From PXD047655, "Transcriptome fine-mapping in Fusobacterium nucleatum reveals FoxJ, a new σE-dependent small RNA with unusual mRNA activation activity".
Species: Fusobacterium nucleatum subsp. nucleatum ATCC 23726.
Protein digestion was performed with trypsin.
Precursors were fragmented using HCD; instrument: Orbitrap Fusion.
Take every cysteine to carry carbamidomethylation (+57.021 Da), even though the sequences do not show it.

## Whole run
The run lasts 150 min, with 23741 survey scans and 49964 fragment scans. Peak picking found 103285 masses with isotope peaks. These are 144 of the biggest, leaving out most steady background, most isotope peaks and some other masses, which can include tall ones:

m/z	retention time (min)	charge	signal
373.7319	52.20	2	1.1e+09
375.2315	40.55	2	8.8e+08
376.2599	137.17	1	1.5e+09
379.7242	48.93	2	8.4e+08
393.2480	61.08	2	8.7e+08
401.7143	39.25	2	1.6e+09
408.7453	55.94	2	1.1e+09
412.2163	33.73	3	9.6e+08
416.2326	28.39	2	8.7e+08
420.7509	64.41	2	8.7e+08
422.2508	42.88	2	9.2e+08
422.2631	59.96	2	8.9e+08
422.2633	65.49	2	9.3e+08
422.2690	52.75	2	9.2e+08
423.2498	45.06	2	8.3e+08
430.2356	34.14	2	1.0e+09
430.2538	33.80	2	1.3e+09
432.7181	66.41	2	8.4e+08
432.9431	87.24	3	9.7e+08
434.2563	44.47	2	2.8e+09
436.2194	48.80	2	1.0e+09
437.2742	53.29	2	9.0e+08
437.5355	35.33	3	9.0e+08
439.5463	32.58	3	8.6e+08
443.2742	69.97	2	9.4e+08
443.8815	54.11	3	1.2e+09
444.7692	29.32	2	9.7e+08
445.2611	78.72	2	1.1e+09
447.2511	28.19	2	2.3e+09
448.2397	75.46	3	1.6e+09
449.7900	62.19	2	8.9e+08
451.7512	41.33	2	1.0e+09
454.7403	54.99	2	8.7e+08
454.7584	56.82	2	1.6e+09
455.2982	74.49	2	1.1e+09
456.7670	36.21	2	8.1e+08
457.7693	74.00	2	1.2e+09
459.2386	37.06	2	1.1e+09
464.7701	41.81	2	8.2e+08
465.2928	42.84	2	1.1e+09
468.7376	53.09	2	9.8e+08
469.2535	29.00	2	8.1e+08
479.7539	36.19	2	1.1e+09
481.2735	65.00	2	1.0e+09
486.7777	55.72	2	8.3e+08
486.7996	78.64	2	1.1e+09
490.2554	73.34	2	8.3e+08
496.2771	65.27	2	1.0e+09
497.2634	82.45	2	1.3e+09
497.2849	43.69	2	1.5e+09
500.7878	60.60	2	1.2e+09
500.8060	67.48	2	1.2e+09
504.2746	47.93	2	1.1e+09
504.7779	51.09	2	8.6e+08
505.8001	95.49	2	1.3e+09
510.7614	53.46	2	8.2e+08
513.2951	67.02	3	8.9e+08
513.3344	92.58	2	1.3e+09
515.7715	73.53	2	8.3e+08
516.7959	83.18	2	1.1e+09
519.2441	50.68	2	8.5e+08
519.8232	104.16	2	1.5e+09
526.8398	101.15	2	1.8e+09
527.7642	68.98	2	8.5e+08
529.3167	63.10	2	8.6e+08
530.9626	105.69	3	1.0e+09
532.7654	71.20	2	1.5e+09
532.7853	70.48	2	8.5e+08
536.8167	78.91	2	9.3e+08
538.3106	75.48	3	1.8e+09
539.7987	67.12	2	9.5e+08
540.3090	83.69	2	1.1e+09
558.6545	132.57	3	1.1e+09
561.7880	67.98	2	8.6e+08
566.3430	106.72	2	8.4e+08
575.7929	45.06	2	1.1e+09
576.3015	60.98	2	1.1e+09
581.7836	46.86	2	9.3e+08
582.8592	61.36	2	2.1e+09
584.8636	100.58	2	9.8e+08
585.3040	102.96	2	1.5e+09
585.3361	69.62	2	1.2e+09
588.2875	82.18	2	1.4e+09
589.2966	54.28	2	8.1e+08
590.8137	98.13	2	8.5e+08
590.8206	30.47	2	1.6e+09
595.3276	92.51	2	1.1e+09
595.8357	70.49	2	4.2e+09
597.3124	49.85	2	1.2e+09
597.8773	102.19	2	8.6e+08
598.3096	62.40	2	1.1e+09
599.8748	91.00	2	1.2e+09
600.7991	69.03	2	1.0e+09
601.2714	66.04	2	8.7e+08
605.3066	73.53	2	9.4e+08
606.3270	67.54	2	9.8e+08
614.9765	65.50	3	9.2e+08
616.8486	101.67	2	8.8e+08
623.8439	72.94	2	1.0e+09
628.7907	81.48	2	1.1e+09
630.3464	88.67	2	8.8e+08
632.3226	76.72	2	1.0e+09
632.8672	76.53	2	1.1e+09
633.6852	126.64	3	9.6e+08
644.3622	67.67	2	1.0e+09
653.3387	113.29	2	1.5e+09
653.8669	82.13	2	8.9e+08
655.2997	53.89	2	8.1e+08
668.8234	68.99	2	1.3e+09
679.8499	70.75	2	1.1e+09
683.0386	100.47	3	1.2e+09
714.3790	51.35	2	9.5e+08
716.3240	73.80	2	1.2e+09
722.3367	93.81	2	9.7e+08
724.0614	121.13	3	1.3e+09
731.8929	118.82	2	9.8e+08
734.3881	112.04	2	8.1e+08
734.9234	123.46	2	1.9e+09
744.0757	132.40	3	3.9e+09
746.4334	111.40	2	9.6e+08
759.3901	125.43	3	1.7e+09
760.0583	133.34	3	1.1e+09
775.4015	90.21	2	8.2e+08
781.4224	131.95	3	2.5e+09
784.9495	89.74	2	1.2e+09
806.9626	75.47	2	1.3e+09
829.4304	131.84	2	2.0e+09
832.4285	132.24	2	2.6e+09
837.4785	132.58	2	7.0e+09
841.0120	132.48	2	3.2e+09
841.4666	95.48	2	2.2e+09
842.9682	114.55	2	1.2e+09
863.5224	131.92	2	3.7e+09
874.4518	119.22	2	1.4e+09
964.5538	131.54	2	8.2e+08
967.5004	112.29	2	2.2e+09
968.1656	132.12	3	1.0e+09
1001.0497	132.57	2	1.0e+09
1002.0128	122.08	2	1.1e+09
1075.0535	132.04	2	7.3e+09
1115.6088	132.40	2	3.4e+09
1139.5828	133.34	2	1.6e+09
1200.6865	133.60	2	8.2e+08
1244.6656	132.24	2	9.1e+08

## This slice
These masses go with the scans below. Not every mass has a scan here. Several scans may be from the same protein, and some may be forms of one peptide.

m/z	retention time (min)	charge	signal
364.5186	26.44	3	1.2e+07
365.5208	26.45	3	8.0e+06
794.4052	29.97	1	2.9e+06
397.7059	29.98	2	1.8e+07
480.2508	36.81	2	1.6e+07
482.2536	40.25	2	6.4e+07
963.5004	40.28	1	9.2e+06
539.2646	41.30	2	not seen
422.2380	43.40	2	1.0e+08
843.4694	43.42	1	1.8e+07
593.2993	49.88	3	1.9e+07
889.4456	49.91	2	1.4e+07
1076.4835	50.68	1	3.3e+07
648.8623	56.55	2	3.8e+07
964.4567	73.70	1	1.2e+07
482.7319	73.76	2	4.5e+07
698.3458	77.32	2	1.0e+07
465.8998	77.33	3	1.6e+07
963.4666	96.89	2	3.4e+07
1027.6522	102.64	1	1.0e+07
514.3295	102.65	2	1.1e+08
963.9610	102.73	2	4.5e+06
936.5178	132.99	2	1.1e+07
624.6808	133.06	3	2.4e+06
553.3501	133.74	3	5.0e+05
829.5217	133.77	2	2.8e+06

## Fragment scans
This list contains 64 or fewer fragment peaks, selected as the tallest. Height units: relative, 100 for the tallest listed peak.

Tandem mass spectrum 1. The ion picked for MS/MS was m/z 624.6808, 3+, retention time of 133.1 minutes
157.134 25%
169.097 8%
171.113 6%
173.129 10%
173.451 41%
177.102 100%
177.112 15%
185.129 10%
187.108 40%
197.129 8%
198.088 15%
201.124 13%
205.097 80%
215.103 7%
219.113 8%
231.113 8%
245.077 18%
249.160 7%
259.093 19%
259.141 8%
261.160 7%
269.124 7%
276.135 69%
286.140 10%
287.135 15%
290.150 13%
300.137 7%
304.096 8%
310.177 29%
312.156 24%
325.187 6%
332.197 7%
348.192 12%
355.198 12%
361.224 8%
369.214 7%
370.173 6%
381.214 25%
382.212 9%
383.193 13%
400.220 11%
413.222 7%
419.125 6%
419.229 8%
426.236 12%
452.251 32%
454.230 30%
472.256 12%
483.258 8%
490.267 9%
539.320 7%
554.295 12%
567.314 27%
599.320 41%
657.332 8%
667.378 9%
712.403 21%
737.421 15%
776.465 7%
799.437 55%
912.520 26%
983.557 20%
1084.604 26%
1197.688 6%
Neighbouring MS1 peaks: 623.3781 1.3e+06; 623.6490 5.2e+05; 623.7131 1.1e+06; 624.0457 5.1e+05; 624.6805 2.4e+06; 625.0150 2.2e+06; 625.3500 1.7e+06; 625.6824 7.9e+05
Assignment: GFAIGSAALTALSLFAAYK [firm, 99%]
Protein: Putative K(+)-stimulated pyrophosphate-energized sodium pump (hppA, Q8RHJ2)
Peaks accounted for:
157.134 25% internal-AI-28
169.097 8% none
171.113 6% internal-IG
173.129 10% internal-LS-28
173.451 41% none
177.102 100% a2
177.112 15% none
185.129 10% internal-AI
187.108 40% none
197.129 8% none
198.088 15% none
201.124 13% internal-LS
205.097 80% b2
215.103 7% none
219.113 8% internal-FA
231.113 8% none
245.077 18% none
249.160 7% none
259.093 19% none
259.141 8% none
261.160 7% internal-LF
269.124 7% none
276.135 69% b3
286.140 10% none
287.135 15% internal-GSAA
290.150 13% internal-FAA
300.137 7% none
304.096 8% none
310.177 29% y2
312.156 24% none
325.187 6% none
332.197 7% internal-FAI
348.192 12% y6-17^2
355.198 12% none
361.224 8% none
369.214 7% none
370.173 6% none
381.214 25% y3
382.212 9% none
383.193 13% none
400.220 11% y7^2
413.222 7% none
419.125 6% none
419.229 8% internal-SLFA
426.236 12% none
452.251 32% y4
454.230 30% none
472.256 12% none
483.258 8% none
490.267 9% none
539.320 7% none
554.295 12% none
567.314 27% none
599.320 41% y5
657.332 8% b8-18
667.378 9% none
712.403 21% y6
737.421 15% none
776.465 7% none
799.437 55% y7
912.520 26% y8
983.557 20% y9
1084.604 26% y10
1197.688 6% y11

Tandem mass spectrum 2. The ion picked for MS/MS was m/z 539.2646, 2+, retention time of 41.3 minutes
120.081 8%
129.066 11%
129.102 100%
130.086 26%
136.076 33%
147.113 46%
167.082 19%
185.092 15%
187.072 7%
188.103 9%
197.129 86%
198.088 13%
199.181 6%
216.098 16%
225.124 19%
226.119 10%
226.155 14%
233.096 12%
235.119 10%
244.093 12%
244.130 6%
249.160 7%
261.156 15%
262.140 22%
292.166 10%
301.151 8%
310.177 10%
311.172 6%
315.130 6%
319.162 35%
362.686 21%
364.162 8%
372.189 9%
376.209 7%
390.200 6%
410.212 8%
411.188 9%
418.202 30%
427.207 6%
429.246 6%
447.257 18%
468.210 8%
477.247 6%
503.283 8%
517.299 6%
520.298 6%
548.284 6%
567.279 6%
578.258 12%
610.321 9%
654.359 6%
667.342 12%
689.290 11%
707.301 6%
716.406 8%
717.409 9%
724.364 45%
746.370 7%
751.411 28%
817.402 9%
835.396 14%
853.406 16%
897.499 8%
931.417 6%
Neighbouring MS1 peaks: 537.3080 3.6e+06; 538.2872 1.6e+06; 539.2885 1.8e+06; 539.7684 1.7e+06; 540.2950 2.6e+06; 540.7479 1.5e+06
Assignment: [Gln->pyro-Glu]-QIEGGYKGDK [firm, 99%]
Protein: Putative K(+)-stimulated pyrophosphate-energized sodium pump (hppA, Q8RHJ2)
Peaks accounted for:
120.081 8% none
129.066 11% none
129.102 100% y1-18
130.086 26% y1-17
136.076 33% imm Y
147.113 46% y1
167.082 19% none
185.092 15% none
187.072 7% internal-EG
188.103 9% none
197.129 86% a2
198.088 13% none
199.181 6% none
216.098 16% none
225.124 19% b2
226.119 10% none
226.155 14% none
233.096 12% none
235.119 10% none
244.093 12% internal-EGG
244.130 6% y2-18
249.160 7% none
261.156 15% none
262.140 22% y2
292.166 10% internal-YK
301.151 8% y3-18
310.177 10% none
311.172 6% none
315.130 6% none
319.162 35% y3
362.686 21% y7^2
364.162 8% none
372.189 9% none
376.209 7% none
390.200 6% none
410.212 8% none
411.188 9% b4
418.202 30% y8-18^2
427.207 6% y8^2
429.246 6% y4-18
447.257 18% y4
468.210 8% b5
477.247 6% none
503.283 8% none
517.299 6% none
520.298 6% none
548.284 6% none
567.279 6% none
578.258 12% none
610.321 9% y5
654.359 6% none
667.342 12% y6
689.290 11% none
707.301 6% none
716.406 8% none
717.409 9% none
724.364 45% y7
746.370 7% none
751.411 28% none
817.402 9% none
835.396 14% y8-18
853.406 16% y8
897.499 8% none
931.417 6% b9

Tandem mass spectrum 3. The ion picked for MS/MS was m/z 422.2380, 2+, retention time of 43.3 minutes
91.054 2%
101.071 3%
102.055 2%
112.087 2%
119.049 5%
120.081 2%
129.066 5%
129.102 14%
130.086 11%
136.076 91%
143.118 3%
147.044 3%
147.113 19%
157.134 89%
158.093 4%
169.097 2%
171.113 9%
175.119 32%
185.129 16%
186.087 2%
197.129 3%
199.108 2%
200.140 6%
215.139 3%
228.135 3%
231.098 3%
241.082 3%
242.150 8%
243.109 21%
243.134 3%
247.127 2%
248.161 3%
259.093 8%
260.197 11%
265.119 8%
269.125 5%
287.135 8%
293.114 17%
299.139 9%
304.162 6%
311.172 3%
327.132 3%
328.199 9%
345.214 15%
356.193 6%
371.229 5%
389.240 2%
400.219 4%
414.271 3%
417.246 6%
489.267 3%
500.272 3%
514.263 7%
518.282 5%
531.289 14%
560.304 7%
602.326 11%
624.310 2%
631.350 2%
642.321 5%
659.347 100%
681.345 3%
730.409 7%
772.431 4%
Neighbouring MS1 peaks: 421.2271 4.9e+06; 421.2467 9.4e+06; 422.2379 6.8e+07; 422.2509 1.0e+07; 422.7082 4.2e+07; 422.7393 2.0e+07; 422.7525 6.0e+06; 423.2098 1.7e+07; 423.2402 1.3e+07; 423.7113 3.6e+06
Assignment: ALGANIER [firm, 99%]
Protein: UDP-N-acetylglucosamine 1-carboxyvinyltransferase (murA, Q8RIQ1)
Peaks accounted for:
91.054 2% none
101.071 3% internal-GA-28
102.055 2% imm E
112.087 2% imm R-17
119.049 5% none
120.081 2% none
129.066 5% internal-GA
129.102 14% none
130.086 11% none
136.076 91% none
143.118 3% internal-LG-28
147.044 3% none
147.113 19% none
157.134 89% a2
158.093 4% y1-17
169.097 2% none
171.113 9% internal-LG
175.119 32% y1
185.129 16% b2
186.087 2% internal-AN
197.129 3% none
199.108 2% none
200.140 6% internal-NI-28
215.139 3% internal-IE-28
228.135 3% internal-NI
231.098 3% none
241.082 3% none
242.150 8% b3
243.109 21% internal-GAN
243.134 3% internal-IE
247.127 2% none
248.161 3% none
259.093 8% none
260.197 11% none
265.119 8% none
269.125 5% none
287.135 8% y2-17
293.114 17% none
299.139 9% none
304.162 6% y2
311.172 3% none
327.132 3% none
328.199 9% none
345.214 15% none
356.193 6% internal-LGAN
371.229 5% none
389.240 2% none
400.219 4% y3-17
414.271 3% none
417.246 6% y3
489.267 3% none
500.272 3% none
514.263 7% y4-17
518.282 5% none
531.289 14% y4
560.304 7% none
602.326 11% y5
624.310 2% none
631.350 2% none
642.321 5% y6-17
659.347 100% y6
681.345 3% none
730.409 7% none
772.431 4% y7

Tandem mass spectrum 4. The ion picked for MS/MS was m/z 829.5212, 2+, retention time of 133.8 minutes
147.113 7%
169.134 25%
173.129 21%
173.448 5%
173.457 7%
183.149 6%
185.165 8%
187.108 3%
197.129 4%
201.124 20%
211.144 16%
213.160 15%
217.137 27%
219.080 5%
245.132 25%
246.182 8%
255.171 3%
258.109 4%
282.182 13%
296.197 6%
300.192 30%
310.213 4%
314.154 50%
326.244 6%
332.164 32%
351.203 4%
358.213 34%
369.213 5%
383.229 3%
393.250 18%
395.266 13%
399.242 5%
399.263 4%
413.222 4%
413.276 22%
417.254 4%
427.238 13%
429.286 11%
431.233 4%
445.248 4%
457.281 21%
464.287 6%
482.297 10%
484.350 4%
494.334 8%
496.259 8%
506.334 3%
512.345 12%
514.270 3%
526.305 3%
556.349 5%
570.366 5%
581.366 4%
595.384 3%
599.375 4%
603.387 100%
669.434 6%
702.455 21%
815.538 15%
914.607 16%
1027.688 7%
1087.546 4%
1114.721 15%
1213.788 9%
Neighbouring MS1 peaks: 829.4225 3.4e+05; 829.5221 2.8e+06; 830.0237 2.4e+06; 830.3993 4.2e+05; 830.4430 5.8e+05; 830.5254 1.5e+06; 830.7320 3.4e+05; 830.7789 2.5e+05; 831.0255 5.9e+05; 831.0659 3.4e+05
Assignment: LMSIVSLVLVPLFVK [firm, 99%]
Protein: Putative K(+)-stimulated pyrophosphate-energized sodium pump (hppA, Q8RHJ2)
Peaks accounted for:
147.113 7% y1
169.134 25% internal-VP-28
173.129 21% internal-SI-28
173.448 5% none
173.457 7% none
183.149 6% internal-PL-28
185.165 8% internal-IV-28
187.108 3% internal-VS
197.129 4% internal-VP
201.124 20% internal-SI
211.144 16% internal-PL
213.160 15% internal-IV
217.137 27% a2
219.080 5% internal-MS
245.132 25% b2
246.182 8% y2
255.171 3% none
258.109 4% none
282.182 13% internal-SIV-18
296.197 6% none
300.192 30% internal-SIV
310.213 4% internal-LVP
314.154 50% b3-18
326.244 6% internal-LVL
332.164 32% b3
351.203 4% none
358.213 34% internal-PLF
369.213 5% none
383.229 3% none
393.250 18% y3
395.266 13% none
399.242 5% none
399.263 4% internal-VSLV
413.222 4% none
413.276 22% internal-IVSL
417.254 4% a4
427.238 13% b4-18
429.286 11% none
431.233 4% internal-MSIV
445.248 4% b4
457.281 21% internal-VPLF
464.287 6% none
482.297 10% none
484.350 4% none
494.334 8% none
496.259 8% none
506.334 3% y4
512.345 12% none
514.270 3% none
526.305 3% b5-18
556.349 5% none
570.366 5% none
581.366 4% none
595.384 3% none
599.375 4% none
603.387 100% y5
669.434 6% none
702.455 21% y6
815.538 15% y7
914.607 16% y8
1027.688 7% y9
1087.546 4% none
1114.721 15% y10
1213.788 9% y11

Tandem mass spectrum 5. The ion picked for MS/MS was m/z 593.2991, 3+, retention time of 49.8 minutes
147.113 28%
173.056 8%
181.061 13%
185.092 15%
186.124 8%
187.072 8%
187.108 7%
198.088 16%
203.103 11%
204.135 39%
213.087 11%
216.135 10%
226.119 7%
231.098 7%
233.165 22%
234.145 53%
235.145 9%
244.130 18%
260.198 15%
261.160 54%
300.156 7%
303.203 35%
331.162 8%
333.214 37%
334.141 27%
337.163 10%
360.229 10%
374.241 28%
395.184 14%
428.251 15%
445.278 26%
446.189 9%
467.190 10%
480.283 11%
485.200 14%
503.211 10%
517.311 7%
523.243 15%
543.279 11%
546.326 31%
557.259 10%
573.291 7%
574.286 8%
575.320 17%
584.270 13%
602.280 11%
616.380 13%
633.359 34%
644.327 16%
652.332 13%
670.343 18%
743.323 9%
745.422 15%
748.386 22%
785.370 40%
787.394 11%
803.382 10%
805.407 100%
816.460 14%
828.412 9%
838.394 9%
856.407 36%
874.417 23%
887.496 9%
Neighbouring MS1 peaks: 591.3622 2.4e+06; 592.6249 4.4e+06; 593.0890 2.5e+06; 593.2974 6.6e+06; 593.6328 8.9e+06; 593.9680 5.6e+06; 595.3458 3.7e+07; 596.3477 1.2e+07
Assignment: ETTDKLDAVGN[Deamidated]STAAVGK [firm, 99%]
Protein: Putative K(+)-stimulated pyrophosphate-energized sodium pump (hppA, Q8RHJ2)
Peaks accounted for:
147.113 28% y1
173.056 8% internal-GN[Deamidated]
181.061 13% none
185.092 15% none
186.124 8% y2-18
187.072 8% internal-DA
187.108 7% y2-17
198.088 16% none
203.103 11% a2
204.135 39% y2
213.087 11% b2-18
216.135 10% internal-DK-28
226.119 7% none
231.098 7% b2
233.165 22% none
234.145 53% none
235.145 9% none
244.130 18% internal-DK
260.198 15% none
261.160 54% none
300.156 7% internal-LDA
303.203 35% y3
331.162 8% internal-STAA
333.214 37% none
334.141 27% none
337.163 10% none
360.229 10% none
374.241 28% y4
395.184 14% none
428.251 15% y5-17
445.278 26% y5
446.189 9% none
467.190 10% none
480.283 11% none
485.200 14% none
503.211 10% none
517.311 7% none
523.243 15% none
543.279 11% none
546.326 31% y6
557.259 10% b5-18
573.291 7% none
574.286 8% none
575.320 17% none
584.270 13% none
602.280 11% none
616.380 13% none
633.359 34% y7
644.327 16% none
652.332 13% none
670.343 18% b6-18
743.323 9% none
745.422 15% none
748.386 22% y8
785.370 40% b7-18
787.394 11% y9-18
803.382 10% b7
805.407 100% y9
816.460 14% none
828.412 9% none
838.394 9% none
856.407 36% b8-18
874.417 23% b8
887.496 9% none

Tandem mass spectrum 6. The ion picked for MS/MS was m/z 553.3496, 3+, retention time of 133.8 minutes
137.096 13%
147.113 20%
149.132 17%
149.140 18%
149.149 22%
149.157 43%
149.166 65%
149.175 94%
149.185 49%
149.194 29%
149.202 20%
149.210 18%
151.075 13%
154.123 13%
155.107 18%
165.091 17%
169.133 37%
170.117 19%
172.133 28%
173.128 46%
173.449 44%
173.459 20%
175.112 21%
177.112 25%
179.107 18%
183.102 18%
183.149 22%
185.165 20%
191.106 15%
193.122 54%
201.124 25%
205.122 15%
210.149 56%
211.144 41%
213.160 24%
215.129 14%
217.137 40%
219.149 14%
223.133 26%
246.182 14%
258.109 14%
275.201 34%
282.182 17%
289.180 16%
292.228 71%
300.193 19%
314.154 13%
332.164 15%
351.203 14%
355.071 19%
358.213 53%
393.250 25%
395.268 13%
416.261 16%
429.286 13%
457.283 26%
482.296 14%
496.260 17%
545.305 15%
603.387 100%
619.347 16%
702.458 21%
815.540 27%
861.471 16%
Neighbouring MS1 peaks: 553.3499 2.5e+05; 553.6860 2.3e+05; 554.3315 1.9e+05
Same neutral mass as scan 4, in a different charge state and at about the same time. The peaks in common include scan 4's b3, y1, y2, y3, y5, y6 and y7.
Assignment: LMSIVSLVLVPLFVK [firm, 98%]
Protein: Putative K(+)-stimulated pyrophosphate-energized sodium pump (hppA, Q8RHJ2)
Peaks accounted for:
137.096 13% none
147.113 20% y1
149.132 17% none
149.140 18% none
149.149 22% none
149.157 43% none
149.166 65% none
149.175 94% none
149.185 49% none
149.194 29% none
149.202 20% none
149.210 18% none
151.075 13% none
154.123 13% none
155.107 18% none
165.091 17% none
169.133 37% none
170.117 19% none
172.133 28% none
173.128 46% none
173.449 44% none
173.459 20% none
175.112 21% none
177.112 25% none
179.107 18% none
183.102 18% none
183.149 22% none
185.165 20% none
191.106 15% none
193.122 54% none
201.124 25% none
205.122 15% none
210.149 56% none
211.144 41% none
213.160 24% none
215.129 14% none
217.137 40% a2
219.149 14% none
223.133 26% none
246.182 14% y2
258.109 14% none
275.201 34% none
282.182 17% none
289.180 16% none
292.228 71% none
300.193 19% none
314.154 13% b3-18
332.164 15% b3
351.203 14% none
355.071 19% none
358.213 53% none
393.250 25% y3
395.268 13% none
416.261 16% none
429.286 13% none
457.283 26% none
482.296 14% none
496.260 17% none
545.305 15% none
603.387 100% y5
619.347 16% none
702.458 21% y6
815.540 27% y7
861.471 16% none

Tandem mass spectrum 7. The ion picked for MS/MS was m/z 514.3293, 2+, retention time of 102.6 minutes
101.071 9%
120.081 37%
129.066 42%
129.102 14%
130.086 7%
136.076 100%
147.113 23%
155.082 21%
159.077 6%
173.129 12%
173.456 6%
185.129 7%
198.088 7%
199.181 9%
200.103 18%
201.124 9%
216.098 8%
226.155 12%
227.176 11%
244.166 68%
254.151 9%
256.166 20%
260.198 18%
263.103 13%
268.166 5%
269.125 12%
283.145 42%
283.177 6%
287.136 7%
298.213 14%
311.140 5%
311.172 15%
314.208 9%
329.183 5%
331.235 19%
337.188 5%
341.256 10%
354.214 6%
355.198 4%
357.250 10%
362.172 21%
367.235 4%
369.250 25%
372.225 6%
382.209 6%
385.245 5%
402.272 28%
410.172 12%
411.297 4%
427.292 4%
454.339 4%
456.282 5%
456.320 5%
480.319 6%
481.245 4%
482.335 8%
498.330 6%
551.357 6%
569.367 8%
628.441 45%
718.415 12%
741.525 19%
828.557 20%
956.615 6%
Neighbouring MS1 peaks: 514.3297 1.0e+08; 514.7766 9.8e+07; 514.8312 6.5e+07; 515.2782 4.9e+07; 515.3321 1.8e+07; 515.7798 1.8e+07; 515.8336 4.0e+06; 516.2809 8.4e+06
Assignment: AGASLILAALK [firm, 99%]
Protein: UDP-N-acetylglucosamine 1-carboxyvinyltransferase (murA, Q8RIQ1)
Peaks accounted for:
101.071 9% a2
120.081 37% none
129.066 42% b2
129.102 14% y1-18
130.086 7% y1-17
136.076 100% none
147.113 23% y1
155.082 21% none
159.077 6% none
173.129 12% none
173.456 6% none
185.129 7% none
198.088 7% internal-GAS-18
199.181 9% none
200.103 18% b3
201.124 9% none
216.098 8% internal-GAS
226.155 12% none
227.176 11% none
244.166 68% none
254.151 9% none
256.166 20% internal-LAA
260.198 18% y2
263.103 13% none
268.166 5% none
269.125 12% b4-18
283.145 42% none
283.177 6% none
287.136 7% b4
298.213 14% internal-ILA
311.140 5% none
311.172 15% none
314.208 9% y3-17
329.183 5% internal-GASL
331.235 19% y3
337.188 5% none
341.256 10% none
354.214 6% none
355.198 4% none
357.250 10% none
362.172 21% none
367.235 4% none
369.250 25% internal-ILAA
372.225 6% none
382.209 6% b5-18
385.245 5% y4-17
402.272 28% y4
410.172 12% none
411.297 4% internal-LILA
427.292 4% internal-SLIL
454.339 4% none
456.282 5% none
456.320 5% none
480.319 6% none
481.245 4% none
482.335 8% none
498.330 6% y5-17
551.357 6% none
569.367 8% none
628.441 45% y6
718.415 12% none
741.525 19% y7
828.557 20% y8
956.615 6% y10

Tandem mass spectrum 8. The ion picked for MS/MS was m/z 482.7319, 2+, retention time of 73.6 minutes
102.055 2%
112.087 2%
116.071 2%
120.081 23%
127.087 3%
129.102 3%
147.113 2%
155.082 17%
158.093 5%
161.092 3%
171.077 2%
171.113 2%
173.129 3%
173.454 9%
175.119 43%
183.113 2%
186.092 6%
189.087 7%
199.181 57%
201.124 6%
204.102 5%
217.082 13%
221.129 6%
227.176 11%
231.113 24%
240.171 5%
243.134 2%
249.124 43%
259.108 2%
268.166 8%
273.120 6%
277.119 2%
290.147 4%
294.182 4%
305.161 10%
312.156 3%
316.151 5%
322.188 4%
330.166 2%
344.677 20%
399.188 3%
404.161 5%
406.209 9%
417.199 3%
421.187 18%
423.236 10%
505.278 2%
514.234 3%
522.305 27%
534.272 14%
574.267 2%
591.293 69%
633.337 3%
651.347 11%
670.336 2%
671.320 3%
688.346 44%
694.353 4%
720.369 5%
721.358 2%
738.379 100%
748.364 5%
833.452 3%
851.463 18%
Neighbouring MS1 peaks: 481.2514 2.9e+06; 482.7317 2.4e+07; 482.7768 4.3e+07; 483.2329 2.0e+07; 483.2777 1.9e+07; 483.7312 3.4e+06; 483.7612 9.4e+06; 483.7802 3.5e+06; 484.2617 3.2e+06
Assignment: EFPGIMDR [firm, 99%]
Protein: Putative K(+)-stimulated pyrophosphate-energized sodium pump (hppA, Q8RHJ2)
Peaks accounted for:
102.055 2% a1
112.087 2% imm R-17
116.071 2% none
120.081 23% imm F
127.087 3% internal-PG-28
129.102 3% none
147.113 2% none
155.082 17% internal-PG
158.093 5% y1-17
161.092 3% none
171.077 2% none
171.113 2% internal-GI
173.129 3% none
173.454 9% none
175.119 43% y1
183.113 2% none
186.092 6% none
189.087 7% none
199.181 57% none
201.124 6% none
204.102 5% none
217.082 13% none
221.129 6% none
227.176 11% none
231.113 24% none
240.171 5% none
243.134 2% none
249.124 43% a2
259.108 2% b2-18
268.166 8% internal-PGI
273.120 6% y2-17
277.119 2% b2
290.147 4% y2
294.182 4% none
305.161 10% none
312.156 3% none
316.151 5% none
322.188 4% none
330.166 2% none
344.677 20% y6^2
399.188 3% none
404.161 5% y3-17
406.209 9% none
417.199 3% none
421.187 18% y3
423.236 10% none
505.278 2% none
514.234 3% internal-PGIMD
522.305 27% none
534.272 14% y4
574.267 2% y5-17
591.293 69% y5
633.337 3% none
651.347 11% none
670.336 2% y6-18
671.320 3% y6-17
688.346 44% y6
694.353 4% none
720.369 5% none
721.358 2% none
738.379 100% none
748.364 5% none
833.452 3% none
851.463 18% none
Likely co-fragmented peptide: LLSEVTFR, 2+, precursor 482.78. Ions: b2 227.176, y2 322.188, y3 423.236, y4 522.305, y5 651.347, y6 738.379, y7 851.463

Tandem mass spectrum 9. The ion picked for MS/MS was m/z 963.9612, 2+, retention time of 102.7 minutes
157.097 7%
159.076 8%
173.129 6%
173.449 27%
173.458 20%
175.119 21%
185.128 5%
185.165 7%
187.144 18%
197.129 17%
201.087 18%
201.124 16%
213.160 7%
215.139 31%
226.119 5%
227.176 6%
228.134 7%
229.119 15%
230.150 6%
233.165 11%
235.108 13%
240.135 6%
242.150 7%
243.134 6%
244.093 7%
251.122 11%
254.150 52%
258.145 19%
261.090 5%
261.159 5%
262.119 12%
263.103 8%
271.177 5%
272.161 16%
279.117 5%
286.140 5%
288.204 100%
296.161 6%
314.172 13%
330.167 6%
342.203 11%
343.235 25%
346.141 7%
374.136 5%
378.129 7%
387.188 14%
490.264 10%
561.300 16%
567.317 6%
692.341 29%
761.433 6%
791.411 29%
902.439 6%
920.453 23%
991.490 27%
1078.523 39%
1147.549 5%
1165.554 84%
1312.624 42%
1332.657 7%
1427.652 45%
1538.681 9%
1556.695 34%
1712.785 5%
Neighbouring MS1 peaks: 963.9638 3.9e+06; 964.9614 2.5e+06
Assignment: ITGVEN[Deamidated]FSSAEVMASDLR [firm, 99%]
Protein: UDP-N-acetylglucosamine 1-carboxyvinyltransferase (murA, Q8RIQ1)
Peaks accounted for:
157.097 7% internal-GV
159.076 8% internal-TG
173.129 6% none
173.449 27% none
173.458 20% none
175.119 21% y1
185.128 5% none
185.165 7% none
187.144 18% a2
197.129 17% b2-18
201.087 18% internal-AE
201.124 16% internal-VE-28
213.160 7% none
215.139 31% b2
226.119 5% none
227.176 6% none
228.134 7% none
229.119 15% internal-VE
230.150 6% none
233.165 11% none
235.108 13% internal-FS
240.135 6% internal-TGV-18
242.150 7% none
243.134 6% none
244.093 7% none
251.122 11% none
254.150 52% b3-18
258.145 19% internal-TGV
261.090 5% none
261.159 5% none
262.119 12% none
263.103 8% internal-N[Deamidated]F
271.177 5% y2-17
272.161 16% b3
279.117 5% none
286.140 5% internal-GVE
288.204 100% y2
296.161 6% none
314.172 13% none
330.167 6% none
342.203 11% none
343.235 25% none
346.141 7% none
374.136 5% none
378.129 7% none
387.188 14% internal-TGVE
490.264 10% y4
561.300 16% y5
567.317 6% none
692.341 29% y6
761.433 6% none
791.411 29% y7
902.439 6% y8-18
920.453 23% y8
991.490 27% y9
1078.523 39% y10
1147.549 5% y11-18
1165.554 84% y11
1312.624 42% y12
1332.657 7% none
1427.652 45% y13
1538.681 9% y14-18
1556.695 34% y14
1712.785 5% y16

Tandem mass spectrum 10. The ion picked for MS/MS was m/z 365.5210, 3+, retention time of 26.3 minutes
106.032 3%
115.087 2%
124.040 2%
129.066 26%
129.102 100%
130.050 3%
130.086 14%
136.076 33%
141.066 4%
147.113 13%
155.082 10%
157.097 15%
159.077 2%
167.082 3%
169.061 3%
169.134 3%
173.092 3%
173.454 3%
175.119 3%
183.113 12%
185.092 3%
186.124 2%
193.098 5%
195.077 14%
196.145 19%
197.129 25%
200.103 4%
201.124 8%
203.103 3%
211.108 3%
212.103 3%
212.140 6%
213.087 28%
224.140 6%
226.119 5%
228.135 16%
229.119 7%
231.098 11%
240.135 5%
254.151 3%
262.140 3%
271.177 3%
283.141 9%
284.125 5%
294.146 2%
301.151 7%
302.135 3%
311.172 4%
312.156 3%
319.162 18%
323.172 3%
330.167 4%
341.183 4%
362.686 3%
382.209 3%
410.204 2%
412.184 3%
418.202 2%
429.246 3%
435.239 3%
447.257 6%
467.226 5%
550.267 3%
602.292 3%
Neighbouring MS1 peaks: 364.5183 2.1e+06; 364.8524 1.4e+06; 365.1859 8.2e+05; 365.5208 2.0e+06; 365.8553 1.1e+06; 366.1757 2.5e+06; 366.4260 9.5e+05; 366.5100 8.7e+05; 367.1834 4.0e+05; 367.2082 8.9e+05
Relative to scan 2, the neutral mass is about 17.03 Da heavier. Recurring here: scan 2's y1, y2, y3, y4 and y7^2.
Assignment: QIEGGYKGDK [firm, 99%]
Protein: Putative K(+)-stimulated pyrophosphate-energized sodium pump (hppA, Q8RHJ2)
Peaks accounted for:
106.032 3% none
115.087 2% none
124.040 2% none
129.066 26% none
129.102 100% y1-18
130.050 3% none
130.086 14% y1-17
136.076 33% imm Y
141.066 4% none
147.113 13% y1
155.082 10% none
157.097 15% none
159.077 2% none
167.082 3% none
169.061 3% none
169.134 3% none
173.092 3% none
173.454 3% none
175.119 3% none
183.113 12% none
185.092 3% none
186.124 2% none
193.098 5% none
195.077 14% none
196.145 19% none
197.129 25% none
200.103 4% none
201.124 8% none
203.103 3% none
211.108 3% none
212.103 3% none
212.140 6% none
213.087 28% none
224.140 6% b2-18
226.119 5% none
228.135 16% none
229.119 7% none
231.098 11% none
240.135 5% none
254.151 3% none
262.140 3% y2
271.177 3% none
283.141 9% none
284.125 5% none
294.146 2% none
301.151 7% y3-18
302.135 3% y3-17
311.172 4% none
312.156 3% none
319.162 18% y3
323.172 3% none
330.167 4% none
341.183 4% none
362.686 3% y7^2
382.209 3% none
410.204 2% b4-18
412.184 3% none
418.202 2% y8-18^2
429.246 3% y4-18
435.239 3% none
447.257 6% y4
467.226 5% b5-18
550.267 3% none
602.292 3% none

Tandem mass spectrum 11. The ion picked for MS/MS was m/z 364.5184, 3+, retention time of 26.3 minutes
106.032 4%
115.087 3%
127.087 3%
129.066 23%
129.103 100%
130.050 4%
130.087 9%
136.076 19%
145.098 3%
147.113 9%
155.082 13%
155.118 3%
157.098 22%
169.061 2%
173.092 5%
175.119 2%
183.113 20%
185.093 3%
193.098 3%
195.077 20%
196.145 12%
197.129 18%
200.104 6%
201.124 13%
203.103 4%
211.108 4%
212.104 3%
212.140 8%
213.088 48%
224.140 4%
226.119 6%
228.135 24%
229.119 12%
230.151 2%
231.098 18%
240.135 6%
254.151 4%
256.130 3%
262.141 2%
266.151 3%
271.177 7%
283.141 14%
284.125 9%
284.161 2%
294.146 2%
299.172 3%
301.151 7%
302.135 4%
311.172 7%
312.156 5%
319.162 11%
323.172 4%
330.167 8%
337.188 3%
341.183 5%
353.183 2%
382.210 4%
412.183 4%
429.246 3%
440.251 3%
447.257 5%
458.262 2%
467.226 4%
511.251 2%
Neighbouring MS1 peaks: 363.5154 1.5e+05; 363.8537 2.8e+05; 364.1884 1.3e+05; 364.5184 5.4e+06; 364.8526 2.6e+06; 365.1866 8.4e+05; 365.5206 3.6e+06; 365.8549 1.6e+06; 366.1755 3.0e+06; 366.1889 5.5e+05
Assignment: [Gln->pyro-Glu]-QIEAGYKGDK [tentative, 60%]
Protein: a variant or close relative of Putative K(+)-stimulated pyrophosphate-energized sodium pump (hppA, Q8RHJ2), if the peptide is right
Peaks accounted for:
106.032 4% none
115.087 3% none
127.087 3% none
129.066 23% none
129.103 100% y1-18
130.050 4% none
130.087 9% y1-17
136.076 19% imm Y
145.098 3% none
147.113 9% y1
155.082 13% none
155.118 3% none
157.098 22% none
169.061 2% none
173.092 5% none
175.119 2% none
183.113 20% none
185.093 3% none
193.098 3% none
195.077 20% none
196.145 12% none
197.129 18% a2
200.104 6% none
201.124 13% none
203.103 4% none
211.108 4% none
212.104 3% none
212.140 8% none
213.088 48% none
224.140 4% none
226.119 6% none
228.135 24% none
229.119 12% none
230.151 2% none
231.098 18% none
240.135 6% none
254.151 4% none
256.130 3% none
262.141 2% y2
266.151 3% none
271.177 7% none
283.141 14% none
284.125 9% none
284.161 2% none
294.146 2% none
299.172 3% none
301.151 7% y3-18
302.135 4% y3-17
311.172 7% none
312.156 5% none
319.162 11% y3
323.172 4% none
330.167 8% none
337.188 3% none
341.183 5% none
353.183 2% none
382.210 4% none
412.183 4% none
429.246 3% y4-18
440.251 3% none
447.257 5% y4
458.262 2% none
467.226 4% none
511.251 2% none

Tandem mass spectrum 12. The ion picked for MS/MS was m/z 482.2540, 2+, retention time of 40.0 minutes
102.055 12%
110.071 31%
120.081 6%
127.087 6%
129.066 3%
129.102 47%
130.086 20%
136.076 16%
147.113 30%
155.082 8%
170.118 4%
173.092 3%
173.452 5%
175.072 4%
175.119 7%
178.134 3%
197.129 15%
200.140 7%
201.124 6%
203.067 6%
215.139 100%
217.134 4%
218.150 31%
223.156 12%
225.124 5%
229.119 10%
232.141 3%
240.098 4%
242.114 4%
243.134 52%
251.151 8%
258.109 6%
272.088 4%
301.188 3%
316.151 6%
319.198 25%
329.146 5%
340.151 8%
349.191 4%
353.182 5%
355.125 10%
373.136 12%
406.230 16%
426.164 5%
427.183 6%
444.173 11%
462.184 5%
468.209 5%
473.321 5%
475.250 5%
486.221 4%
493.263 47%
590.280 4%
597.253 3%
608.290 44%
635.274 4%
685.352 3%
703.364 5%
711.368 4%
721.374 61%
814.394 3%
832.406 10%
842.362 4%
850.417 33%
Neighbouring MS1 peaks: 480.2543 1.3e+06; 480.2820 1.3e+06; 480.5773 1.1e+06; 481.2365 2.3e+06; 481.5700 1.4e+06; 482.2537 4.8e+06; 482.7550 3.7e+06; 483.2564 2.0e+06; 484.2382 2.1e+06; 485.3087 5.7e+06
Assignment: IEIDSSTAK [firm, 99%]
Protein: UDP-N-acetylglucosamine 1-carboxyvinyltransferase (murA, Q8RIQ1)
Peaks accounted for:
102.055 12% imm E
110.071 31% none
120.081 6% none
127.087 6% none
129.066 3% none
129.102 47% y1-18
130.086 20% y1-17
136.076 16% none
147.113 30% y1
155.082 8% internal-TA-18
170.118 4% none
173.092 3% internal-TA
173.452 5% none
175.072 4% internal-SS
175.119 7% none
178.134 3% none
197.129 15% none
200.140 7% y2-18
201.124 6% y2-17
203.067 6% internal-DS
215.139 100% a2
217.134 4% none
218.150 31% y2
223.156 12% none
225.124 5% b2-18
229.119 10% internal-ID
232.141 3% none
240.098 4% none
242.114 4% none
243.134 52% b2
251.151 8% none
258.109 6% none
272.088 4% none
301.188 3% y3-18
316.151 6% internal-IDS
319.198 25% y3
329.146 5% none
340.151 8% none
349.191 4% none
353.182 5% none
355.125 10% none
373.136 12% none
406.230 16% y4
426.164 5% none
427.183 6% none
444.173 11% none
462.184 5% none
468.209 5% none
473.321 5% none
475.250 5% y5-18
486.221 4% none
493.263 47% y5
590.280 4% y6-18
597.253 3% none
608.290 44% y6
635.274 4% none
685.352 3% none
703.364 5% y7-18
711.368 4% none
721.374 61% y7
814.394 3% none
832.406 10% y8-18
842.362 4% none
850.417 33% y8

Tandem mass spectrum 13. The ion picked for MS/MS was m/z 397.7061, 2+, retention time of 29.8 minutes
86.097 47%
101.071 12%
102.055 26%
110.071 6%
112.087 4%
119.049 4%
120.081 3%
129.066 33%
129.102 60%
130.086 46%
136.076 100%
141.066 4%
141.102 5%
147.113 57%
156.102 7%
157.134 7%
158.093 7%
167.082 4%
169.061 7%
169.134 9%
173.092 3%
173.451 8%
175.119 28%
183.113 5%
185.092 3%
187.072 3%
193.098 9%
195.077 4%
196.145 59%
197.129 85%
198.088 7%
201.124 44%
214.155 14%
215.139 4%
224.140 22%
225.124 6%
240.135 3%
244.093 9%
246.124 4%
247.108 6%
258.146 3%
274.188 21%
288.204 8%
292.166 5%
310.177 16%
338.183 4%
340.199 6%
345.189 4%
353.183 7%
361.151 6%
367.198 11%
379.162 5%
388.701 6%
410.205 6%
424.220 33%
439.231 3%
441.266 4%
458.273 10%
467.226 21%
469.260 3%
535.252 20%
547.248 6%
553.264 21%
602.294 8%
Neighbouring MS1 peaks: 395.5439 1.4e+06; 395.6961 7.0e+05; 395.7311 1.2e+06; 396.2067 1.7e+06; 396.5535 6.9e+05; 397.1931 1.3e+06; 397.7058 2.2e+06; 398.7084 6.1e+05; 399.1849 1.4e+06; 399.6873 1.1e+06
Assignment: QIEGGYK [firm, 99%]
Protein: Putative K(+)-stimulated pyrophosphate-energized sodium pump (hppA, Q8RHJ2)
Peaks accounted for:
86.097 47% imm L/I
101.071 12% a1
102.055 26% imm E
110.071 6% none
112.087 4% none
119.049 4% none
120.081 3% none
129.066 33% none
129.102 60% y1-18
130.086 46% y1-17
136.076 100% imm Y
141.066 4% none
141.102 5% none
147.113 57% y1
156.102 7% none
157.134 7% none
158.093 7% none
167.082 4% none
169.061 7% internal-EG-18
169.134 9% none
173.092 3% none
173.451 8% none
175.119 28% none
183.113 5% none
185.092 3% none
187.072 3% internal-EG
193.098 9% none
195.077 4% none
196.145 59% none
197.129 85% none
198.088 7% none
201.124 44% none
214.155 14% a2
215.139 4% none
224.140 22% b2-18
225.124 6% b2-17
240.135 3% none
244.093 9% internal-EGG
246.124 4% none
247.108 6% none
258.146 3% none
274.188 21% none
288.204 8% none
292.166 5% y2-18
310.177 16% y2
338.183 4% none
340.199 6% none
345.189 4% none
353.183 7% b3-18
361.151 6% none
367.198 11% y3
379.162 5% none
388.701 6% prec-18^2
410.205 6% b4-18
424.220 33% y4
439.231 3% none
441.266 4% none
458.273 10% none
467.226 21% b5-18
469.260 3% none
535.252 20% y5-18
547.248 6% none
553.264 21% y5
602.294 8% none

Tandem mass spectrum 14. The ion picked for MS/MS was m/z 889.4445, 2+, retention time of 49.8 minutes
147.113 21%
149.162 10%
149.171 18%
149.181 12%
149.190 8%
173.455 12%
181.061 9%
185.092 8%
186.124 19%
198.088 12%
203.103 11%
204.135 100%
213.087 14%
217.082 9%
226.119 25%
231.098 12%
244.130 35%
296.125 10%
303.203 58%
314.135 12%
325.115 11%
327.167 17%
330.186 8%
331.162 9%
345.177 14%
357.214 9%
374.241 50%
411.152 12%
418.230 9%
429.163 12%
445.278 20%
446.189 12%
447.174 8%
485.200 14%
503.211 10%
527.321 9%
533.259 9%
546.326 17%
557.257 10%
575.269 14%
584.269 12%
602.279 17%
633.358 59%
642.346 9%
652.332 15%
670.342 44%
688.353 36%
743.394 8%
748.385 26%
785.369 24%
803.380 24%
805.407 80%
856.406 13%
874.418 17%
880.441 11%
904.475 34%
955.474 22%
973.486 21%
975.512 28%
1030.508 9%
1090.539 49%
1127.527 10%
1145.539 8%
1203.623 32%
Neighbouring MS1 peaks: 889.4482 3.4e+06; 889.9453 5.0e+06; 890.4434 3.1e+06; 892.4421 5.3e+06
The same neutral mass as scan 5, in a different charge state and at about the same time. The peaks in common include scan 5's y2, y3, y4, y5, y6, y7, y8 and y9.
Assignment: ETTDKLDAVGN[Deamidated]STAAVGK [firm, 99%]
Protein: Putative K(+)-stimulated pyrophosphate-energized sodium pump (hppA, Q8RHJ2)
Peaks accounted for:
147.113 21% y1
149.162 10% none
149.171 18% none
149.181 12% none
149.190 8% none
173.455 12% none
181.061 9% none
185.092 8% none
186.124 19% y2-18
198.088 12% none
203.103 11% a2
204.135 100% y2
213.087 14% b2-18
217.082 9% internal-TD
226.119 25% none
231.098 12% b2
244.130 35% internal-DK
296.125 10% none
303.203 58% y3
314.135 12% b3-18
325.115 11% none
327.167 17% internal-TDK-18
330.186 8% none
331.162 9% internal-STAA
345.177 14% internal-TDK
357.214 9% y4-17
374.241 50% y4
411.152 12% none
418.230 9% none
429.163 12% b4-18
445.278 20% y5
446.189 12% none
447.174 8% b4
485.200 14% none
503.211 10% none
527.321 9% none
533.259 9% none
546.326 17% y6
557.257 10% b5-18
575.269 14% b5
584.269 12% none
602.279 17% none
633.358 59% y7
642.346 9% none
652.332 15% none
670.342 44% b6-18
688.353 36% b6
743.394 8% none
748.385 26% y8
785.369 24% b7-18
803.380 24% b7
805.407 80% y9
856.406 13% b8-18
874.418 17% b8
880.441 11% prec-18^2
904.475 34% y10
955.474 22% b9-18
973.486 21% b9
975.512 28% y11
1030.508 9% b10
1090.539 49% y12
1127.527 10% b11-18
1145.539 8% b11
1203.623 32% y13

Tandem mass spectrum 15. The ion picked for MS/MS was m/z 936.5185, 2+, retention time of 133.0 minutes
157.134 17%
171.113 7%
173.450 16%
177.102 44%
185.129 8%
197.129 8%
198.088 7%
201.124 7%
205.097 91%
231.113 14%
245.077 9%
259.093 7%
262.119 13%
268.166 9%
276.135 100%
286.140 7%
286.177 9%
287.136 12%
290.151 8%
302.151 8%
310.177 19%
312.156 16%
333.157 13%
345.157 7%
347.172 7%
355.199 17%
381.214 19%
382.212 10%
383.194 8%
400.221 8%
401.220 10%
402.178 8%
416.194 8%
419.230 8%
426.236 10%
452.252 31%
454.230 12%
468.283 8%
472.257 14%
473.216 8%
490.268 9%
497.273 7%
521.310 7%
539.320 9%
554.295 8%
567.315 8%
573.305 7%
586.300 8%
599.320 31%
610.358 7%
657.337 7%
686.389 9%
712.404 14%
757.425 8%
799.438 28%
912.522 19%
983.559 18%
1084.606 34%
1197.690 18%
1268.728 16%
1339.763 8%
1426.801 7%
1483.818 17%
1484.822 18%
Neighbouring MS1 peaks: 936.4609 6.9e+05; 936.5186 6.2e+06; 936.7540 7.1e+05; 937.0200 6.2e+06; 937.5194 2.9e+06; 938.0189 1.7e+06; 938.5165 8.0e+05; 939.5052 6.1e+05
The same neutral mass as scan 1, at another charge and at about the same time. Recurring here: scan 1's y4, y5, y6, y7, y8, y9, y10 and y11.
Assignment: GFAIGSAALTALSLFAAYK [firm, 99%]
Protein: Putative K(+)-stimulated pyrophosphate-energized sodium pump (hppA, Q8RHJ2)
Peaks accounted for:
157.134 17% internal-AI-28
171.113 7% internal-IG
173.450 16% none
177.102 44% a2
185.129 8% internal-AI
197.129 8% none
198.088 7% none
201.124 7% internal-LS
205.097 91% b2
231.113 14% none
245.077 9% none
259.093 7% none
262.119 13% none
268.166 9% internal-ALT-18
276.135 100% b3
286.140 7% none
286.177 9% internal-ALT
287.136 12% internal-GSAA
290.151 8% internal-FAA
302.151 8% none
310.177 19% y2
312.156 16% none
333.157 13% none
345.157 7% none
347.172 7% none
355.199 17% none
381.214 19% y3
382.212 10% none
383.194 8% none
400.221 8% none
401.220 10% none
402.178 8% none
416.194 8% none
419.230 8% internal-SLFA
426.236 10% none
452.252 31% y4
454.230 12% none
468.283 8% none
472.257 14% none
473.216 8% none
490.268 9% none
497.273 7% none
521.310 7% none
539.320 9% none
554.295 8% none
567.315 8% none
573.305 7% none
586.300 8% b7-18
599.320 31% y5
610.358 7% none
657.337 7% b8-18
686.389 9% none
712.404 14% y6
757.425 8% none
799.438 28% y7
912.522 19% y8
983.559 18% y9
1084.606 34% y10
1197.690 18% y11
1268.728 16% y12
1339.763 8% y13
1426.801 7% y14
1483.818 17% y15
1484.822 18% y15+i

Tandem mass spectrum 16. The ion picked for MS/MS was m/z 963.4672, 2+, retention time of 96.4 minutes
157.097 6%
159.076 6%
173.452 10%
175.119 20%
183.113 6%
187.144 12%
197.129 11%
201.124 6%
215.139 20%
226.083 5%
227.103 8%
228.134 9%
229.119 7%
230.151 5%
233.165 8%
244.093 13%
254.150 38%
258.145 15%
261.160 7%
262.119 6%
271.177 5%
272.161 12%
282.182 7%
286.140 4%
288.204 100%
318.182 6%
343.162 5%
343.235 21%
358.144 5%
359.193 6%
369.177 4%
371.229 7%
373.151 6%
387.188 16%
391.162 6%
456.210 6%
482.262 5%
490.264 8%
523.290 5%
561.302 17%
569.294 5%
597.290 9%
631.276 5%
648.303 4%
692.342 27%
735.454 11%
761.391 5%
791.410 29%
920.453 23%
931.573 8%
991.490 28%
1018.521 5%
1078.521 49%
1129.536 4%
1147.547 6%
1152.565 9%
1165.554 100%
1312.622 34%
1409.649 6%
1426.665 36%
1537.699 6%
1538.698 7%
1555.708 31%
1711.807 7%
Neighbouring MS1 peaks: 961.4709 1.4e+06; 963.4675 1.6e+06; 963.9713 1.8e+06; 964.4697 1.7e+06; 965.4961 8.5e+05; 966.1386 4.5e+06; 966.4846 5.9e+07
Compared with scan 9, this peptide measures about 0.99 Da lighter. Shared peaks include that scan's y5, y6, y7, y8, y9, y10, y11 and y12. Moved by the same mass: scan 9's y13 to 1426.665, y14 to 1555.708, y16 to 1711.807.
Assignment: ITGVENFSSAEVMASDLR [firm, 99%]
Protein: UDP-N-acetylglucosamine 1-carboxyvinyltransferase (murA, Q8RIQ1)
Peaks accounted for:
157.097 6% internal-GV
159.076 6% internal-TG
173.452 10% none
175.119 20% y1
183.113 6% none
187.144 12% a2
197.129 11% b2-18
201.124 6% internal-VE-28
215.139 20% b2
226.083 5% internal-EN-18
227.103 8% none
228.134 9% none
229.119 7% internal-VE
230.151 5% none
233.165 8% none
244.093 13% internal-EN
254.150 38% b3-18
258.145 15% internal-TGV
261.160 7% none
262.119 6% internal-NF
271.177 5% y2-17
272.161 12% b3
282.182 7% none
286.140 4% internal-GVE
288.204 100% y2
318.182 6% none
343.162 5% internal-VEN
343.235 21% a4
358.144 5% none
359.193 6% none
369.177 4% none
371.229 7% b4
373.151 6% internal-ENF-18
387.188 16% internal-TGVE
391.162 6% internal-ENF
456.210 6% none
482.262 5% b5-18
490.264 8% y4
523.290 5% none
561.302 17% y5
569.294 5% none
597.290 9% b6-17
631.276 5% none
648.303 4% y12-17^2
692.342 27% y6
735.454 11% none
761.391 5% b7
791.410 29% y7
920.453 23% y8
931.573 8% none
991.490 28% y9
1018.521 5% none
1078.521 49% y10
1129.536 4% none
1147.547 6% y11-18
1152.565 9% none
1165.554 100% y11
1312.622 34% y12
1409.649 6% y13-17
1426.665 36% y13
1537.699 6% y14-18
1538.698 7% y14-18+i
1555.708 31% y14
1711.807 7% y16

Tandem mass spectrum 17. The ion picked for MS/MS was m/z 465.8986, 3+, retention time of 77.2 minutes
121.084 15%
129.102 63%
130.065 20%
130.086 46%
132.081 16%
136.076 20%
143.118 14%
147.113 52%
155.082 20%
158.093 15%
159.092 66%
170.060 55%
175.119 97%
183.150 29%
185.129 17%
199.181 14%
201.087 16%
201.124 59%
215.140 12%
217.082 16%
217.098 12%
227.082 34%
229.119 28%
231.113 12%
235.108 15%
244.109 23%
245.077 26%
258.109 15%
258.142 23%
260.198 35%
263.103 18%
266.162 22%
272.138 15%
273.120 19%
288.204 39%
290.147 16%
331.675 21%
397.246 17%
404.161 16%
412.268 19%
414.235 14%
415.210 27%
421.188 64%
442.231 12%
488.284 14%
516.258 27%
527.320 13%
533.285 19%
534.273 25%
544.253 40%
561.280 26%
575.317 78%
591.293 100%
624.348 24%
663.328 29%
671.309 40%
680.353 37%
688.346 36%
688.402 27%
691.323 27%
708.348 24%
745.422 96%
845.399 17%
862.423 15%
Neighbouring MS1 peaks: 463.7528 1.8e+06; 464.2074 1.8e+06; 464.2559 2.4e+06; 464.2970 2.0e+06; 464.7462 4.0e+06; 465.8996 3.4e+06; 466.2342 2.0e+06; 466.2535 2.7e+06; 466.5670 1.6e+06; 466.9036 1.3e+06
Against scan 8, this peptide measures about 431.22 Da heavier. Recurring here: scan 8's y1, y2, y3, y4, y5 and y6. Moved by the same mass: that scan's b2 to 708.348 (b5 here).
Assignment: QFREFPGIMDR [firm, 99%]
Protein: Putative K(+)-stimulated pyrophosphate-energized sodium pump (hppA, Q8RHJ2)
Peaks accounted for:
121.084 15% none
129.102 63% none
130.065 20% none
130.086 46% none
132.081 16% none
136.076 20% none
143.118 14% none
147.113 52% none
155.082 20% none
158.093 15% y1-17
159.092 66% none
170.060 55% none
175.119 97% y1
183.150 29% none
185.129 17% none
199.181 14% none
201.087 16% none
201.124 59% none
215.140 12% none
217.082 16% none
217.098 12% none
227.082 34% none
229.119 28% none
231.113 12% none
235.108 15% none
244.109 23% none
245.077 26% none
258.109 15% none
258.142 23% none
260.198 35% none
263.103 18% none
266.162 22% none
272.138 15% y2-18
273.120 19% y2-17
288.204 39% none
290.147 16% y2
331.675 21% none
397.246 17% none
404.161 16% y3-17
412.268 19% none
414.235 14% none
415.210 27% b3-17
421.188 64% y3
442.231 12% none
488.284 14% none
516.258 27% y4-18
527.320 13% none
533.285 19% a4
534.273 25% y4
544.253 40% b4-17
561.280 26% b4
575.317 78% none
591.293 100% y5
624.348 24% none
663.328 29% none
671.309 40% none
680.353 37% a5
688.346 36% y6
688.402 27% none
691.323 27% b5-17
708.348 24% b5
745.422 96% none
845.399 17% b7-17
862.423 15% b7

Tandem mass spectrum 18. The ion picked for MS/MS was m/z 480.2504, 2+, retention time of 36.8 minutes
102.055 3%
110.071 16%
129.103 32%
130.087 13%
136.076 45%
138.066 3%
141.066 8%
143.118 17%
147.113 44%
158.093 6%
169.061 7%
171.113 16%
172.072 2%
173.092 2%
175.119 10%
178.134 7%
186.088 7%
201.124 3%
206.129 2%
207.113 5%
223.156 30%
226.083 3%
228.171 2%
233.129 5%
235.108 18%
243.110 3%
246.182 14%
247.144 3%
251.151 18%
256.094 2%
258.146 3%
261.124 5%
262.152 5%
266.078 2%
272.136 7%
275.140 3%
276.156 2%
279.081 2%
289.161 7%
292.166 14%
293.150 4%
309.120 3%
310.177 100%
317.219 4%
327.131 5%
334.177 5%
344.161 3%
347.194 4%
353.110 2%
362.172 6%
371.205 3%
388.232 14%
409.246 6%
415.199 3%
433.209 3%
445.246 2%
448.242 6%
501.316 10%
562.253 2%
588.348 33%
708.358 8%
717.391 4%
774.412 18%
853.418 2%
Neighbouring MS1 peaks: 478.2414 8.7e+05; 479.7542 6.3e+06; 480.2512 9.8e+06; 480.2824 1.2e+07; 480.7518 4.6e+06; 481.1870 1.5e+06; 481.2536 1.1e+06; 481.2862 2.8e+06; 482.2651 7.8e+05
Assignment: ANGESLVNR [firm, 99%]
Protein: UDP-N-acetylglucosamine 1-carboxyvinyltransferase (murA, Q8RIQ1)
Peaks accounted for:
102.055 3% imm E
110.071 16% none
129.103 32% none
130.087 13% none
136.076 45% none
138.066 3% none
141.066 8% none
143.118 17% none
147.113 44% none
158.093 6% a2
169.061 7% b2-17
171.113 16% none
172.072 2% none
173.092 2% none
175.119 10% y1
178.134 7% none
186.088 7% b2
201.124 3% none
206.129 2% none
207.113 5% none
223.156 30% none
226.083 3% b3-17
228.171 2% none
233.129 5% none
235.108 18% none
243.110 3% b3
246.182 14% none
247.144 3% none
251.151 18% none
256.094 2% none
258.146 3% none
261.124 5% none
262.152 5% none
266.078 2% none
272.136 7% y2-17
275.140 3% none
276.156 2% none
279.081 2% none
289.161 7% y2
292.166 14% none
293.150 4% none
309.120 3% none
310.177 100% none
317.219 4% none
327.131 5% none
334.177 5% none
344.161 3% none
347.194 4% none
353.110 2% none
362.172 6% none
371.205 3% y3-17
388.232 14% y3
409.246 6% none
415.199 3% none
433.209 3% none
445.246 2% none
448.242 6% none
501.316 10% y4
562.253 2% none
588.348 33% y5
708.358 8% none
717.391 4% y6
774.412 18% y7
853.418 2% none

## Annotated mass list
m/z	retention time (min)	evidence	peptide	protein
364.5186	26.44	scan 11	[Gln->pyro-Glu]-QIEAGYKGDK (uncertain)	a variant or close relative of hppA, if the peptide is right
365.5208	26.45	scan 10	QIEGGYKGDK	hppA
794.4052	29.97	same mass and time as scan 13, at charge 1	QIEGGYK	hppA
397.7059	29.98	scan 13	QIEGGYK	hppA
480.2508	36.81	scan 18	ANGESLVNR	murA
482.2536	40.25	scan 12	IEIDSSTAK	murA
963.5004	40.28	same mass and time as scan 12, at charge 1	IEIDSSTAK	murA
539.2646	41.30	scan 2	[Gln->pyro-Glu]-QIEGGYKGDK	hppA
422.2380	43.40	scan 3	ALGANIER	murA
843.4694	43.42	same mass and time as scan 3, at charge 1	ALGANIER	murA
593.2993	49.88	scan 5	ETTDKLDAVGN[Deamidated]STAAVGK	hppA
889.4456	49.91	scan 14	ETTDKLDAVGN[Deamidated]STAAVGK	hppA
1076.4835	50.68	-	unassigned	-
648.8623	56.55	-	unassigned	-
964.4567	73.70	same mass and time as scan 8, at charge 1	EFPGIMDR	hppA
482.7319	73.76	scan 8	EFPGIMDR	hppA
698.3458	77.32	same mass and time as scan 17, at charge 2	QFREFPGIMDR	hppA
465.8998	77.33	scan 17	QFREFPGIMDR	hppA
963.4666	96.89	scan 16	ITGVENFSSAEVMASDLR	murA
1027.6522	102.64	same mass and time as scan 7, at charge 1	AGASLILAALK	murA
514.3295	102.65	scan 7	AGASLILAALK	murA
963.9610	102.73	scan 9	ITGVEN[Deamidated]FSSAEVMASDLR	murA
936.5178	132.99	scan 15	GFAIGSAALTALSLFAAYK	hppA
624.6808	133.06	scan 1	GFAIGSAALTALSLFAAYK	hppA
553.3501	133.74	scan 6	LMSIVSLVLVPLFVK	hppA
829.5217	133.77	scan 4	LMSIVSLVLVPLFVK	hppA

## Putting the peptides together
- Scans 1, 2, 4, 5, 6, 8, 10, 13, 14, 15 and 17: 7 peptides of Putative K(+)-stimulated pyrophosphate-energized sodium pump (hppA, Q8RHJ2). These scans cover residues 437-473, 529-539, 613-622 and 655-669 of its 671 residues. Scan 11 may belong here too.
- Scans 3, 7, 9, 12, 16 and 18: 5 peptides of UDP-N-acetylglucosamine 1-carboxyvinyltransferase (murA, Q8RIQ1). These scans cover residues 348-394 and 411-418 of its 423 residues.